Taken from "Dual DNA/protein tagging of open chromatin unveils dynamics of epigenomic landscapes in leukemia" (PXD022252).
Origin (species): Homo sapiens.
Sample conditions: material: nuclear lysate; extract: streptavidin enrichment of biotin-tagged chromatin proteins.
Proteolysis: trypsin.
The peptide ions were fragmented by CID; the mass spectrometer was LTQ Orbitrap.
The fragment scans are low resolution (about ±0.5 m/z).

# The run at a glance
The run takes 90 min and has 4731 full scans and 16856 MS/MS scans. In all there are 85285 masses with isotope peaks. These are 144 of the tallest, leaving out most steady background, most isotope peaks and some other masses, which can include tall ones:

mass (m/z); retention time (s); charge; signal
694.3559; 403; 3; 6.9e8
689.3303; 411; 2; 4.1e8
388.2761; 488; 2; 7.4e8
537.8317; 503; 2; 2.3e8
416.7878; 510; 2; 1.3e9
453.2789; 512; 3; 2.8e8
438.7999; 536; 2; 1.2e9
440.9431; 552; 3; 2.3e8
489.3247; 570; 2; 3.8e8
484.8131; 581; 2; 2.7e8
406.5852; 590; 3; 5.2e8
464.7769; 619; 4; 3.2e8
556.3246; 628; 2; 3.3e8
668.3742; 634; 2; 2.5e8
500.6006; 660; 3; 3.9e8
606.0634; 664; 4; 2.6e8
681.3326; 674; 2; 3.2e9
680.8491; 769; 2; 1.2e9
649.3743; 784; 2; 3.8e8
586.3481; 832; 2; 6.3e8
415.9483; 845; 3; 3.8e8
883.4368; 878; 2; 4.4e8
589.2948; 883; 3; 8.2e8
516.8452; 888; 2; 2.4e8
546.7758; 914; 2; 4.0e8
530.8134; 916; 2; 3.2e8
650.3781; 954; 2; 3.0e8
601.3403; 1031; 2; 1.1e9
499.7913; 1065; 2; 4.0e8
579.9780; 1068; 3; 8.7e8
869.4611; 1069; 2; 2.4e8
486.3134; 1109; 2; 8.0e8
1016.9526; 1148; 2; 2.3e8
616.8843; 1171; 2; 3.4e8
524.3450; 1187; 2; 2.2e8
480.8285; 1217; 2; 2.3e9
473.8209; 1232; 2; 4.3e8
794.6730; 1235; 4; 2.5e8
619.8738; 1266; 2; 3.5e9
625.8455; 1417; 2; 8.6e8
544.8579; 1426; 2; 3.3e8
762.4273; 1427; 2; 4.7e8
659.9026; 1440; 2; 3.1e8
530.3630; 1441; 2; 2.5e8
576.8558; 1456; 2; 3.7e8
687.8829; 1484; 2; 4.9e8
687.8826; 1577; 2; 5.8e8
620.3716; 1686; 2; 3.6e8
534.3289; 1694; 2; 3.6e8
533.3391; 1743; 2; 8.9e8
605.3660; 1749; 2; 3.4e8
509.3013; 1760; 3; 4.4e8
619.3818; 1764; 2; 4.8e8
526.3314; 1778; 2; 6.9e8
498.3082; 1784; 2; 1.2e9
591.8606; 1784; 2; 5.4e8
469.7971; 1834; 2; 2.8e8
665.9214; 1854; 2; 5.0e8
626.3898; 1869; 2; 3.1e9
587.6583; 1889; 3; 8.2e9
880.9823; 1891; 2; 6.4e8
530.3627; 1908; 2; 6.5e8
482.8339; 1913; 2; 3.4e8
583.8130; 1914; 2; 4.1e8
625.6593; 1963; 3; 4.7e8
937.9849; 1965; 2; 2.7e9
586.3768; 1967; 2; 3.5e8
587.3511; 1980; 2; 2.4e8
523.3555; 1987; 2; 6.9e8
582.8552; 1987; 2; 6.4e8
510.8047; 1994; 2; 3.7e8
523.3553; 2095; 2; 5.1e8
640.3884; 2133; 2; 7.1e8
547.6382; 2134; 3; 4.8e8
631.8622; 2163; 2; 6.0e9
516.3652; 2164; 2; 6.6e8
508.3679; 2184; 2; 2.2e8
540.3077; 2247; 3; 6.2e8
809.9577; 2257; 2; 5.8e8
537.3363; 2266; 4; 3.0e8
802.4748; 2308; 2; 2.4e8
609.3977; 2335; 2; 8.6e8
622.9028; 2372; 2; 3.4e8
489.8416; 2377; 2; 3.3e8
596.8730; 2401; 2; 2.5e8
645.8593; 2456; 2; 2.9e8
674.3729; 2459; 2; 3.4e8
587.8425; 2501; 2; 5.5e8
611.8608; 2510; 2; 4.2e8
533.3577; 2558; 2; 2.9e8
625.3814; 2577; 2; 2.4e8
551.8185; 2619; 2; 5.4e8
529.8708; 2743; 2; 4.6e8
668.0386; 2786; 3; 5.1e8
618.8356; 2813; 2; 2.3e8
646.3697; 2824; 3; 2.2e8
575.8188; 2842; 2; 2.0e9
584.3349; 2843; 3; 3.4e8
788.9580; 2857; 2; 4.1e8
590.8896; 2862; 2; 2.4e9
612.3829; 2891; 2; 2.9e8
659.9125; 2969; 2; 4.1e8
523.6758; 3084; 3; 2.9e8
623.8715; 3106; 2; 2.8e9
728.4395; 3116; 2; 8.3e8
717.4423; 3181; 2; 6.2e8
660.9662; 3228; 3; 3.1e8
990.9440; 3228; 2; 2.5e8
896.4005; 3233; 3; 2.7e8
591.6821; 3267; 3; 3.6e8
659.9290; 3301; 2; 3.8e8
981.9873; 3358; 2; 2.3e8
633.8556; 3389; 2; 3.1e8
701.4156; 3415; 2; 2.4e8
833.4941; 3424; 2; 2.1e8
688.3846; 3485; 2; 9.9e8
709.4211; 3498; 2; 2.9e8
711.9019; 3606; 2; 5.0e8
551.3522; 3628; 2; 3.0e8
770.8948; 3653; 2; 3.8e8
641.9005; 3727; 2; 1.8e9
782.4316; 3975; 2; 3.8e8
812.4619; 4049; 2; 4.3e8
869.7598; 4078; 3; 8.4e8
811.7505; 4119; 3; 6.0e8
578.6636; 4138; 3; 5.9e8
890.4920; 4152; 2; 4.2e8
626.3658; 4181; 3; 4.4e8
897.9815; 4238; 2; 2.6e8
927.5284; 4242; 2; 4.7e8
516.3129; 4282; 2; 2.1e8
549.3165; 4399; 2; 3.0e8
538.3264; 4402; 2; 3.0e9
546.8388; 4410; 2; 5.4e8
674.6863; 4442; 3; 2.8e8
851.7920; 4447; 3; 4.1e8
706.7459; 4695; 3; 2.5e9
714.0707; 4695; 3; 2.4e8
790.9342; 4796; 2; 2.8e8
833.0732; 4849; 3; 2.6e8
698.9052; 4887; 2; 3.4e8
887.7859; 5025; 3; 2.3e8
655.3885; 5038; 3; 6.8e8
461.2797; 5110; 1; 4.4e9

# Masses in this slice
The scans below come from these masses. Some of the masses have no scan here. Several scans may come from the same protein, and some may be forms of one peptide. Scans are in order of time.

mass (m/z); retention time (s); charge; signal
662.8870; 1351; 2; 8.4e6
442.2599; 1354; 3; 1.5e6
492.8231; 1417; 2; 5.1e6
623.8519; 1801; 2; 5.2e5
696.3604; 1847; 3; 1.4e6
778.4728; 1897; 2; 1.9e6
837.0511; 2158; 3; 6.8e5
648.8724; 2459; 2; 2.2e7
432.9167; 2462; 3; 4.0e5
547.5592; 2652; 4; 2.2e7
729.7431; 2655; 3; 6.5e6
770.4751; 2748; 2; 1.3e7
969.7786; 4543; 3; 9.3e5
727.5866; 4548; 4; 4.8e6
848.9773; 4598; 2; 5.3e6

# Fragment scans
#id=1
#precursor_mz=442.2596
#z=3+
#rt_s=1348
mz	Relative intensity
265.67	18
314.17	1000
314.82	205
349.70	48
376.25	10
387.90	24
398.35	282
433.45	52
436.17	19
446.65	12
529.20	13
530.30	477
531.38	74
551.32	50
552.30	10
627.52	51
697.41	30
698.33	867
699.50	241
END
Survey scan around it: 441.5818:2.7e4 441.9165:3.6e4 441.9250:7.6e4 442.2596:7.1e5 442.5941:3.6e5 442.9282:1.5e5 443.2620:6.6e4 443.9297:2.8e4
Fragment ions: 376.25 = y1 +K[TMT6plex] | 433.45 = y2 +G | 530.30 = y3 +P | 627.52 = y4 +P | 314.17 = y4++ | 387.90 = y5++ +F | 551.32 = b3 +[TMT6plex]-GTY | 698.33 = b4 +F | 349.70 = b4++ | 398.35 = b5++ +P | 531.38 = y3 isotope | 552.30 = b3 isotope | 699.50 = b4 isotope
ID: [TMT6plex]-GTYFPPGK[TMT6plex]
Chance of being right: 99%
Protein: Probable ATP-dependent RNA helicase DDX46 (DDX46, Q7L014)

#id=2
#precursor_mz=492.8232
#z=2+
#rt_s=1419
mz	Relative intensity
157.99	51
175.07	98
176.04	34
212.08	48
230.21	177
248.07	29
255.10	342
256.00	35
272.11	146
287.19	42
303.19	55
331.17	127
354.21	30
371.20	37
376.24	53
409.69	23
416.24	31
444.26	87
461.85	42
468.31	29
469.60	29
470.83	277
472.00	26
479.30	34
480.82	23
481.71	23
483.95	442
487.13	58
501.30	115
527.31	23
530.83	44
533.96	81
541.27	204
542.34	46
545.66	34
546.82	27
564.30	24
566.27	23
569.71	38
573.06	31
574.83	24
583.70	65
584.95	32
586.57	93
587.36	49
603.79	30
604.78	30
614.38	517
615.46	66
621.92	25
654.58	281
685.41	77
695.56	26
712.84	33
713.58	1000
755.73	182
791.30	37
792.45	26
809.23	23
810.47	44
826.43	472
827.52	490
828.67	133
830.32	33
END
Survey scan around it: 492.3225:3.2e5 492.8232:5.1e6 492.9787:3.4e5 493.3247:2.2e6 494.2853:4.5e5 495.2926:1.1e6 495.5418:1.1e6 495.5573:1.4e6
Fragment ions: 175.07 = y1 +R | 272.11 = y2 +P | 371.20 = y3 +V | 541.27 = y5 +GL | 654.58 = y6 +L | 331.17 = b1 +[TMT6plex]-T | 444.26 = b2 +L | 501.30 = b3 +G | 614.38 = b4 +L | 713.58 = b5 +V | 810.47 = b6 +P | 255.10 = y2-NH3 | 354.21 = y3-NH3 | 303.19 = a1 | 416.24 = a2 | 685.41 = a5 | 483.95 = prec-H2O++ | 542.34 = y5 isotope | 615.46 = b4 isotope
ID: [TMT6plex]-TLGLVPR
Chance of being right: 99%
Protein: Zinc finger and BTB domain-containing protein 48 (ZBTB48, P10074)

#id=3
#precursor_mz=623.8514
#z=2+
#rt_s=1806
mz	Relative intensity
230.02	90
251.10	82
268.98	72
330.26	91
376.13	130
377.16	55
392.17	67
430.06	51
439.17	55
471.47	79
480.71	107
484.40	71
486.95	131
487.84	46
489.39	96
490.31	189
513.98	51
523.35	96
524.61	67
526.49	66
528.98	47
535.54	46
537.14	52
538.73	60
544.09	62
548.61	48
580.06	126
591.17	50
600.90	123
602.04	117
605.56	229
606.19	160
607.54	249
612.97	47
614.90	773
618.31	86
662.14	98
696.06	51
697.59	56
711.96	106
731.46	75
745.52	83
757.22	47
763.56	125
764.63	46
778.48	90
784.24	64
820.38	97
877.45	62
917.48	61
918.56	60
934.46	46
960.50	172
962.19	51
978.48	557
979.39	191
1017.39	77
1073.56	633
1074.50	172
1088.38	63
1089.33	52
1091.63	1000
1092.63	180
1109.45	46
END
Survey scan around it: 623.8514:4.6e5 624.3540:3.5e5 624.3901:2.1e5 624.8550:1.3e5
Fragment ions: 268.98 = y2 +LH | 484.40 = y5 +GGT | 757.22 = y8 +TAT | 490.31 = b2 +[TMT6plex]-FI | 591.17 = b3 +T | 662.14 = b4 +A | 763.56 = b5 +T | 820.38 = b6 +G | 877.45 = b7 +G | 978.48 = b8 +T | 1091.63 = b9 +L | 251.10 = y2-H2O | 745.52 = b5-H2O | 960.50 = b8-H2O | 1073.56 = b9-H2O | 614.90 = prec-H2O++ | 764.63 = b5 isotope | 979.39 = b8 isotope | 1074.50 = b9-H2O isotope | 1092.63 = b9 isotope
ID: [TMT6plex]-FITATGGTLH
Chance of being right: 99%
Protein: Chromodomain-helicase-DNA-binding protein 3 (CHD3, Q12873)

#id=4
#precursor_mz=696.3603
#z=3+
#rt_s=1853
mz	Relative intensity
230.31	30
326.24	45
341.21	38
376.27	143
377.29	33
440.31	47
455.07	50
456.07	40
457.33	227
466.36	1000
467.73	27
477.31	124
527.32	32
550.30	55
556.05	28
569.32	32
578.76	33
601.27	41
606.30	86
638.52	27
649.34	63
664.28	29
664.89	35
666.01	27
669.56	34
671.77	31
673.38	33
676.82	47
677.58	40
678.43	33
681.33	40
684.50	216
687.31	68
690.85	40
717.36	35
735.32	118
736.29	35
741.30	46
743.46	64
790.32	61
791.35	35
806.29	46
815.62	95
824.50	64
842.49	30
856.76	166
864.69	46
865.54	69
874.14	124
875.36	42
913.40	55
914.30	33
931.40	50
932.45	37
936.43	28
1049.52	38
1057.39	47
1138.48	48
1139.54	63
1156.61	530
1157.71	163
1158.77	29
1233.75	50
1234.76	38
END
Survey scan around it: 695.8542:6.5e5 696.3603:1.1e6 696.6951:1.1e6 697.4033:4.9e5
Fragment ions: 376.27 = y1 +K[TMT6plex] | 477.31 = y2 +T | 606.30 = y3 +E | 735.32 = y4 +E | 931.40 = y6 +PV | 466.36 = y6++ | 824.50 = y13++ | 874.14 = y14++ +V | 341.21 = b4 | 440.31 = b5 +V | 569.32 = b6 +E | 684.50 = b7 +D | 913.40 = b9 +ND | 457.33 = b9++ | 1057.39 = b11 +SG | 1156.61 = b12 +V | 676.82 = b14++ +PV | 856.76 = b17++ +EET | 717.36 = y4-H2O | 815.62 = y13-H2O++ | 377.29 = y1 isotope | 736.29 = y4 isotope | 914.30 = b9 isotope | 932.45 = y6 isotope | 1157.71 = b12 isotope
ID: GALVVEDNDSGVPVEETK[TMT6plex]
Chance of being right: 99%
Protein: Pseudouridylate synthase 7 homolog (PUS7, Q96PZ0)

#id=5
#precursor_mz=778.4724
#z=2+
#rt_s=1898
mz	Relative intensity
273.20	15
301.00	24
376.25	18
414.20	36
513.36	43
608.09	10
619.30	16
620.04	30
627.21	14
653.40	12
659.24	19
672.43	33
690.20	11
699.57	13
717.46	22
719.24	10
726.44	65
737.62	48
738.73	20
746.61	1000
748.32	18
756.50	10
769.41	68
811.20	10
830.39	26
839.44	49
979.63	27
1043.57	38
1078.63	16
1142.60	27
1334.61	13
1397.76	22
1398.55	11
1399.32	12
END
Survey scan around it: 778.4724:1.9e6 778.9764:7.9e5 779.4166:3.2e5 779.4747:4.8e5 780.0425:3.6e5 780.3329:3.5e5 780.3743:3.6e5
Fragment ions: 376.25 = y1 +K[TMT6plex] | 717.46 = y4 +GM[Oxidation]H | 830.39 = y5 +I | 1142.60 = y8 +VNV | 301.00 = b1 +[TMT6plex]-A | 414.20 = b2 +I | 726.44 = b5 +VNV | 839.44 = b6 +I | 769.41 = prec-H2O++
ID: [TMT6plex]-AIVNVIGM[Oxidation]HK[TMT6plex]
Chance of being right: 99%
Protein: Splicing factor 3B subunit 1 (SF3B1, O75533)

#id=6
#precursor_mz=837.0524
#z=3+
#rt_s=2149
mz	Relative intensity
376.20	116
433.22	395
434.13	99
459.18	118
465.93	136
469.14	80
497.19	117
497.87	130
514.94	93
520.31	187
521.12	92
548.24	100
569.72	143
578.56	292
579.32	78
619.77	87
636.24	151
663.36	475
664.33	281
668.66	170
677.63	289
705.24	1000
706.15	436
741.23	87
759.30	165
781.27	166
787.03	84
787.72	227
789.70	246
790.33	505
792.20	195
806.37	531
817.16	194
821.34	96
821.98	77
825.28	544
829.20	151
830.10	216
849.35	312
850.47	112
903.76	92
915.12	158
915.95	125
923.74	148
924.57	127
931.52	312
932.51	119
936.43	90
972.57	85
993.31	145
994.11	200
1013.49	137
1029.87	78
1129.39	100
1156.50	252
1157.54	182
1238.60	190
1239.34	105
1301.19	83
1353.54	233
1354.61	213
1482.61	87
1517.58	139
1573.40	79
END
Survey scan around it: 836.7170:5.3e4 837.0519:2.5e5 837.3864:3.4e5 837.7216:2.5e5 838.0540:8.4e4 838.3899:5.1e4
Fragment ions: 376.20 = y1 +K[TMT6plex] | 433.22 = y2 +G | 548.24 = y3 +D | 663.36 = y4 +D | 792.20 = y5 +E | 849.35 = y6 +G | 936.43 = y7 +S | 993.31 = y8 +G | 497.19 = y8++ | 1156.50 = y9 +Y | 636.24 = y10++ +D | 741.23 = y12++ +PL | 790.33 = y13++ +P | 459.18 = b2 +[TMT6plex]-ND | 705.24 = b4 +MD | 931.52 = b6 +EP | 1238.60 = b9 +PPL | 619.77 = b9++ | 1353.54 = b10 +D | 759.30 = b11++ +Y | 923.74 = b15++ | 569.72 = y9-H2O++ | 821.98 = b13-H2O++ | 972.57 = b16-H2O++ | 1029.87 = b17-H2O++ | 434.13 = y2 isotope | 706.15 = b4 isotope | 850.47 = y6 isotope | 932.51 = b6 isotope | 1157.54 = y9 isotope | 1354.61 = b10 isotope
ID: [TMT6plex]-NDMDEPPPLDYGSGEDDGK[TMT6plex]
Chance of being right: 99%
Protein: Chromodomain-helicase-DNA-binding protein 3 (CHD3, Q12873)

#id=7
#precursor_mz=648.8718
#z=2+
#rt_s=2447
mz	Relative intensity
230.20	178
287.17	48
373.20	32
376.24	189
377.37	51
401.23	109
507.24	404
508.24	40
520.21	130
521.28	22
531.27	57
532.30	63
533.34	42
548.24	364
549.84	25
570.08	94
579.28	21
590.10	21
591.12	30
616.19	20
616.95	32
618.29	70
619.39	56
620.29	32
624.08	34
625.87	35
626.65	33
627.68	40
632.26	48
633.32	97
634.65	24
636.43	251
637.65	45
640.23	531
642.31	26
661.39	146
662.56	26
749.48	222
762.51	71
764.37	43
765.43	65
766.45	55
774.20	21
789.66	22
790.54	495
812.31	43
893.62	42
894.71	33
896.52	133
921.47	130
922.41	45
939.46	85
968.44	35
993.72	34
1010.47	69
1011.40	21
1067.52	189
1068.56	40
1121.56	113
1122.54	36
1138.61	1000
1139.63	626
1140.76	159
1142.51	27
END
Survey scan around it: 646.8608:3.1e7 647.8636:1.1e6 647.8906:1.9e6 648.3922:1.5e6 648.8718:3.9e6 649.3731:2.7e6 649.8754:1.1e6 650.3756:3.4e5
Fragment ions: 376.24 = y1 +K[TMT6plex] | 507.24 = y2 +M | 636.43 = y3 +E | 749.48 = y4 +L | 896.52 = y5 +F | 1010.47 = y6 +N | 287.17 = b1 +[TMT6plex]-G | 401.23 = b2 +N | 548.24 = b3 +F | 661.39 = b4 +L | 790.54 = b5 +E | 921.47 = b6 +M | 618.29 = y3-H2O | 531.27 = b3-NH3 | 373.20 = a2 | 520.21 = a3 | 633.32 = a4 | 640.23 = prec-H2O++ | 377.37 = y1 isotope | 508.24 = y2 isotope | 662.56 = b4 isotope | 922.41 = b6 isotope | 1011.40 = y6 isotope
ID: [TMT6plex]-GNFLEMK[TMT6plex]
Chance of being right: 99%
Protein: Chromodomain-helicase-DNA-binding protein 3 (CHD3, Q12873)

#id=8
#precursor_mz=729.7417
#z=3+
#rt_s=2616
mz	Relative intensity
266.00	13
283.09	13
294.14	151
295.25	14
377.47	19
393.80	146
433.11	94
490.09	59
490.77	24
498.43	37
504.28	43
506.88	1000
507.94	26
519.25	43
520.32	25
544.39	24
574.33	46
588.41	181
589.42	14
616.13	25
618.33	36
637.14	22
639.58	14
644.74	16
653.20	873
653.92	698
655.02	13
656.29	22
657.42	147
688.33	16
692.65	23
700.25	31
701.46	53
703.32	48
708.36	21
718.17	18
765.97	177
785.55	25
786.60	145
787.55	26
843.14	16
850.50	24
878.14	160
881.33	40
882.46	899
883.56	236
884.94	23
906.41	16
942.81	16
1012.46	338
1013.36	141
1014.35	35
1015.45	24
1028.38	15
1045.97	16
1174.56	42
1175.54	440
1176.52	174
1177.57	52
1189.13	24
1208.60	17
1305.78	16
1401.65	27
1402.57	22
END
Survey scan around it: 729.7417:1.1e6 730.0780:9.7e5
Fragment ions: 433.11 = y2 +GK[TMT6plex] | 504.28 = y3 +A | 618.33 = y4 +N | 786.60 = y6 +PA | 393.80 = y6++ | 1012.46 = y8 +PE | 506.88 = y8++ | 1208.60 = y10 +PV | 1305.78 = y11 +P | 653.20 = y11++ | 765.97 = y13++ +PQ | 544.39 = b3 +[TMT6plex]-ANE | 657.42 = b4 +L | 882.46 = b6 +PQ | 1175.54 = b9 +PPV | 588.41 = b9++ | 637.14 = b10++ +P | 1401.65 = b11 +E | 701.46 = b11++ | 785.55 = b13++ +PA | 708.36 = y12-H2O++ | 878.14 = b15++ or y15-H2O++ | 787.55 = y6 isotope | 883.56 = b6 isotope | 1013.36 = y8 isotope | 1176.52 = b9 isotope | 1402.57 = b11 isotope
ID: [TMT6plex]-ANELPQPPVPEPANAGK[TMT6plex]
Chance of being right: 99%
Protein: General transcription factor II-I (GTF2I, P78347)

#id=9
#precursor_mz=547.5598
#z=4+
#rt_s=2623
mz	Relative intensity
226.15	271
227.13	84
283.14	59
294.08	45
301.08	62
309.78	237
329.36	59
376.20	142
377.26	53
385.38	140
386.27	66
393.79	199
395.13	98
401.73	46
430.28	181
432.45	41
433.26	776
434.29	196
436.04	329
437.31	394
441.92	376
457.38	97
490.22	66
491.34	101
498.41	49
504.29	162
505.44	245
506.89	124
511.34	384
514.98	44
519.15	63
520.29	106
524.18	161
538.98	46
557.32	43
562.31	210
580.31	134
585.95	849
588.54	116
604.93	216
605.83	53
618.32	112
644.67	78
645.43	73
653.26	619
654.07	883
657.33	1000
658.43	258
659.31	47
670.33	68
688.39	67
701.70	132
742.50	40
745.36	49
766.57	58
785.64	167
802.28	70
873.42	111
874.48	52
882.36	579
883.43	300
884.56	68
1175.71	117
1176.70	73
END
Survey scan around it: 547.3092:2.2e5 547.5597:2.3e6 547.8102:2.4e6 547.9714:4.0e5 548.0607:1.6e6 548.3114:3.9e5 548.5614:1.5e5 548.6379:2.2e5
The same neutral mass as scan 8, in a different charge state and at about the same time. Recurring here: that scan's b11++, b13++, y2, y3, y4, y6++, y8++ and y11++.
Fragment ions: 376.20 = y1 +K[TMT6plex] | 433.26 = y2 +G | 504.29 = y3 +A | 618.32 = y4 +N | 309.78 = y4++ | 393.79 = y6++ +PA | 506.89 = y8++ +PE | 604.93 = y10++ +PV | 653.26 = y11++ +P | 301.08 = b1 +[TMT6plex]-A | 657.33 = b4 +NEL | 882.36 = b6 +PQ | 441.92 = b6++ | 538.98 = b8++ +PP | 1175.71 = b9 +V | 588.54 = b9++ | 701.70 = b11++ +PE | 785.64 = b13++ +PA | 434.29 = y2 isotope | 658.43 = b4 isotope | 883.43 = b6 isotope | 1176.70 = b9 isotope
ID: [TMT6plex]-ANELPQPPVPEPANAGK[TMT6plex]
Chance of being right: 99%
Protein: General transcription factor II-I (GTF2I, P78347)

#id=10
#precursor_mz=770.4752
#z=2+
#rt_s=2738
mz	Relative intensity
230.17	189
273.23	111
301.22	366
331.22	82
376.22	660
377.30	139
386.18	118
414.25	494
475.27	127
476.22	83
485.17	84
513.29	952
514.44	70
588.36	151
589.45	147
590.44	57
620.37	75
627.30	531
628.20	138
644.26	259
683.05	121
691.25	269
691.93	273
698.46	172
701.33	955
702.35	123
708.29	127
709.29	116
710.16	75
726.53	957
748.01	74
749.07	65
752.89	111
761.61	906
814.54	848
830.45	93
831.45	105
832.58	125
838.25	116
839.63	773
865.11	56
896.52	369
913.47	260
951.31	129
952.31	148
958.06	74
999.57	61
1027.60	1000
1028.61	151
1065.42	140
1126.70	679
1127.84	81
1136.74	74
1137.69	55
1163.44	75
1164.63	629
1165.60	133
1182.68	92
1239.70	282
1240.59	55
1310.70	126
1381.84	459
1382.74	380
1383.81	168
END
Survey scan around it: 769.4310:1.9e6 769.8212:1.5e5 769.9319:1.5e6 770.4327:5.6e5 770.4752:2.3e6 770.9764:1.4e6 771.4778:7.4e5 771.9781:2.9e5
Against scan 5, this peptide measures about 15.99 Da lighter. The peaks in common include scan 5's b1, b2, b5, b6 and y1. Moved by the same mass: scan 5's y4 to 701.33, y5 to 814.54, y8 to 1126.70.
Fragment ions: 376.22 = y1 +K[TMT6plex] | 644.26 = y3 +MH | 701.33 = y4 +G | 814.54 = y5 +I | 913.47 = y6 +V | 1126.70 = y8 +VN | 1239.70 = y9 +I | 620.37 = y9++ | 301.22 = b1 +[TMT6plex]-A | 414.25 = b2 +I | 627.30 = b4 +VN | 726.53 = b5 +V | 839.63 = b6 +I | 896.52 = b7 +G | 1164.63 = b9 +MH | 273.23 = a1 | 386.18 = a2 | 485.17 = a3 | 698.46 = a5 | 999.57 = a8 | 1136.74 = a9 | 513.29 = y2 or b3 | 1027.60 = y7 or b8 | 761.61 = prec-H2O++ | 377.30 = y1 isotope | 628.20 = b4 isotope | 702.35 = y4 isotope | 1127.84 = y8 isotope | 1165.60 = b9 isotope | 1240.59 = y9 isotope
ID: [TMT6plex]-AIVNVIGMHK[TMT6plex]
Chance of being right: 99%
Protein: Splicing factor 3B subunit 1 (SF3B1, O75533)

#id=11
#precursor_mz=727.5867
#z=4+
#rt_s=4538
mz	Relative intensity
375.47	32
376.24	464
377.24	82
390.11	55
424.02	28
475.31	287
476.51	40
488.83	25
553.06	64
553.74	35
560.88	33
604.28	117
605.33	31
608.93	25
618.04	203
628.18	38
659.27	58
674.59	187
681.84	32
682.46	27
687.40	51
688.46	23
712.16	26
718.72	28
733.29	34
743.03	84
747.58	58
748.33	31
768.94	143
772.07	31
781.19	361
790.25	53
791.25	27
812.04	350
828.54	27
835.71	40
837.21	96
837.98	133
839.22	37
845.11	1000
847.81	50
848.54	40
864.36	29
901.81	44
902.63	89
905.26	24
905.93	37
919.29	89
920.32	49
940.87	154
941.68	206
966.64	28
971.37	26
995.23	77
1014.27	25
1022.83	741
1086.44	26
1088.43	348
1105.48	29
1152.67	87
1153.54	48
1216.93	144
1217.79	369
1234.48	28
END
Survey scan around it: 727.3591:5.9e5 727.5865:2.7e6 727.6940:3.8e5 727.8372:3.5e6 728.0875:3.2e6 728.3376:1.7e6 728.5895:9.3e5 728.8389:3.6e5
Fragment ions: 376.24 = y1 +K[TMT6plex] | 475.31 = y2 +V | 604.28 = y3 +E | 733.29 = y4 +E | 864.36 = y5 +M | 781.19 = y11++ | 901.81 = y13++ +EL | 966.64 = y14++ +E | 659.27 = b4 | 790.25 = b5 +M | 919.29 = b6 +E | 1105.48 = b8 +GE | 1234.48 = b9 +E | 674.59 = b10++ +L | 940.87 = b15++ | 1022.83 = b16++ +Y | 1152.67 = b18++ +ME | 1216.93 = b19++ +E | 837.21 = b13++ or y12++ | 1088.43 = b17++ or b8-NH3 | 377.24 = y1 isotope | 605.33 = y3 isotope | 791.25 = b5 isotope | 920.32 = b6 isotope
ID: [TMT6plex]-EGNEMEGEELDPLDAYMEEVK[TMT6plex], carrying a sodium ion in place of a proton (+21.982 Da) at an undetermined site
Chance of being right: 90%
Protein: Probable ATP-dependent RNA helicase DDX46 (DDX46, Q7L014)

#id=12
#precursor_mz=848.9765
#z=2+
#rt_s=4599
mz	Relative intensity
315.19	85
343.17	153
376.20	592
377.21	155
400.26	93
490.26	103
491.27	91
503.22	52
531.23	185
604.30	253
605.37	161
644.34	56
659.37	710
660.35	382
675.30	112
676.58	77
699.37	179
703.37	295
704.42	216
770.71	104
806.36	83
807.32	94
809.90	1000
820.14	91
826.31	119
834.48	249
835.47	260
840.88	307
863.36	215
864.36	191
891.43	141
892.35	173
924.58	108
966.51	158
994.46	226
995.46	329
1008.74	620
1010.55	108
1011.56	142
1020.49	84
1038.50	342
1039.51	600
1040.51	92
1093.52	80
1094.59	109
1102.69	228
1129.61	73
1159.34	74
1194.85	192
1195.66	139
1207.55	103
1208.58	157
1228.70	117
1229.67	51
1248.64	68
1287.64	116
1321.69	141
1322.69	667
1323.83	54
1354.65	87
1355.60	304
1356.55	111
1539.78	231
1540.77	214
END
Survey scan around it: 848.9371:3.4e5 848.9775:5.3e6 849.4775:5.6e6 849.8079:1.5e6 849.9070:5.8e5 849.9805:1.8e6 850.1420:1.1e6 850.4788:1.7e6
Fragment ions: 376.20 = y1 +K[TMT6plex] | 491.27 = y2 +D | 659.37 = y4 +PA | 806.36 = y5 +F | 863.36 = y6 +G | 994.46 = y7 +M | 1093.52 = y8 +V | 1207.55 = y9 +N | 1354.65 = y10 +F | 343.17 = b1 +[TMT6plex]-I | 490.26 = b2 +F | 604.30 = b3 +N | 703.37 = b4 +V | 834.48 = b5 +M | 891.43 = b6 +G | 1038.50 = b7 +F | 1321.69 = b10 +PAD | 1020.49 = b7-H2O | 315.19 = a1 | 675.30 = a4 | 1010.55 = a7 | 840.88 = prec-NH3++ | 377.21 = y1 isotope | 660.35 = y4 isotope
ID: [TMT6plex]-IFNVMGFPADK[TMT6plex]
Chance of being right: 99%
Protein: Cyclin-dependent kinase 8 (CDK8, P49336)

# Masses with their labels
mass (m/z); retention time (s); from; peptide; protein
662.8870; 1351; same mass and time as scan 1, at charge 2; [TMT6plex]-GTYFPPGK[TMT6plex]; DDX46
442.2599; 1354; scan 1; [TMT6plex]-GTYFPPGK[TMT6plex]; DDX46
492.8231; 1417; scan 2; [TMT6plex]-TLGLVPR; ZBTB48
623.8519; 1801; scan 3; [TMT6plex]-FITATGGTLH; CHD3
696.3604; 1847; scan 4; GALVVEDNDSGVPVEETK[TMT6plex]; PUS7
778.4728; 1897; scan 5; [TMT6plex]-AIVNVIGM[Oxidation]HK[TMT6plex]; SF3B1
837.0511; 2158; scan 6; [TMT6plex]-NDMDEPPPLDYGSGEDDGK[TMT6plex]; CHD3
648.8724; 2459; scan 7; [TMT6plex]-GNFLEMK[TMT6plex]; CHD3
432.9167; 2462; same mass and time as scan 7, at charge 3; [TMT6plex]-GNFLEMK[TMT6plex]; CHD3
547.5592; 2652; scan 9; [TMT6plex]-ANELPQPPVPEPANAGK[TMT6plex]; GTF2I
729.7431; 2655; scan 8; [TMT6plex]-ANELPQPPVPEPANAGK[TMT6plex]; GTF2I
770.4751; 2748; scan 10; [TMT6plex]-AIVNVIGMHK[TMT6plex]; SF3B1
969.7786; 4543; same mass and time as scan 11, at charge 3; [TMT6plex]-EGNEMEGEELDPLDAYMEEVK[TMT6plex] + a sodium ion in place of a proton (+21.982 Da) (site open); DDX46
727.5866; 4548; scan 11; [TMT6plex]-EGNEMEGEELDPLDAYMEEVK[TMT6plex] with a sodium ion in place of a proton (+21.982 Da) (unlocalised); DDX46
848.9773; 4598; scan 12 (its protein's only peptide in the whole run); [TMT6plex]-IFNVMGFPADK[TMT6plex]; CDK8 (rests on one peptide)

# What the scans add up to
- Scans 1 and 11: 2 peptides of Probable ATP-dependent RNA helicase DDX46 (DDX46, Q7L014). These scans cover residues 216-236 and 970-977 of its 1031 residues.
- Scans 3, 6 and 7: 3 peptides of Chromodomain-helicase-DNA-binding protein 3 (CHD3, Q12873). These scans cover residues 585-603, 728-737 and 1783-1789 of its 2000 residues.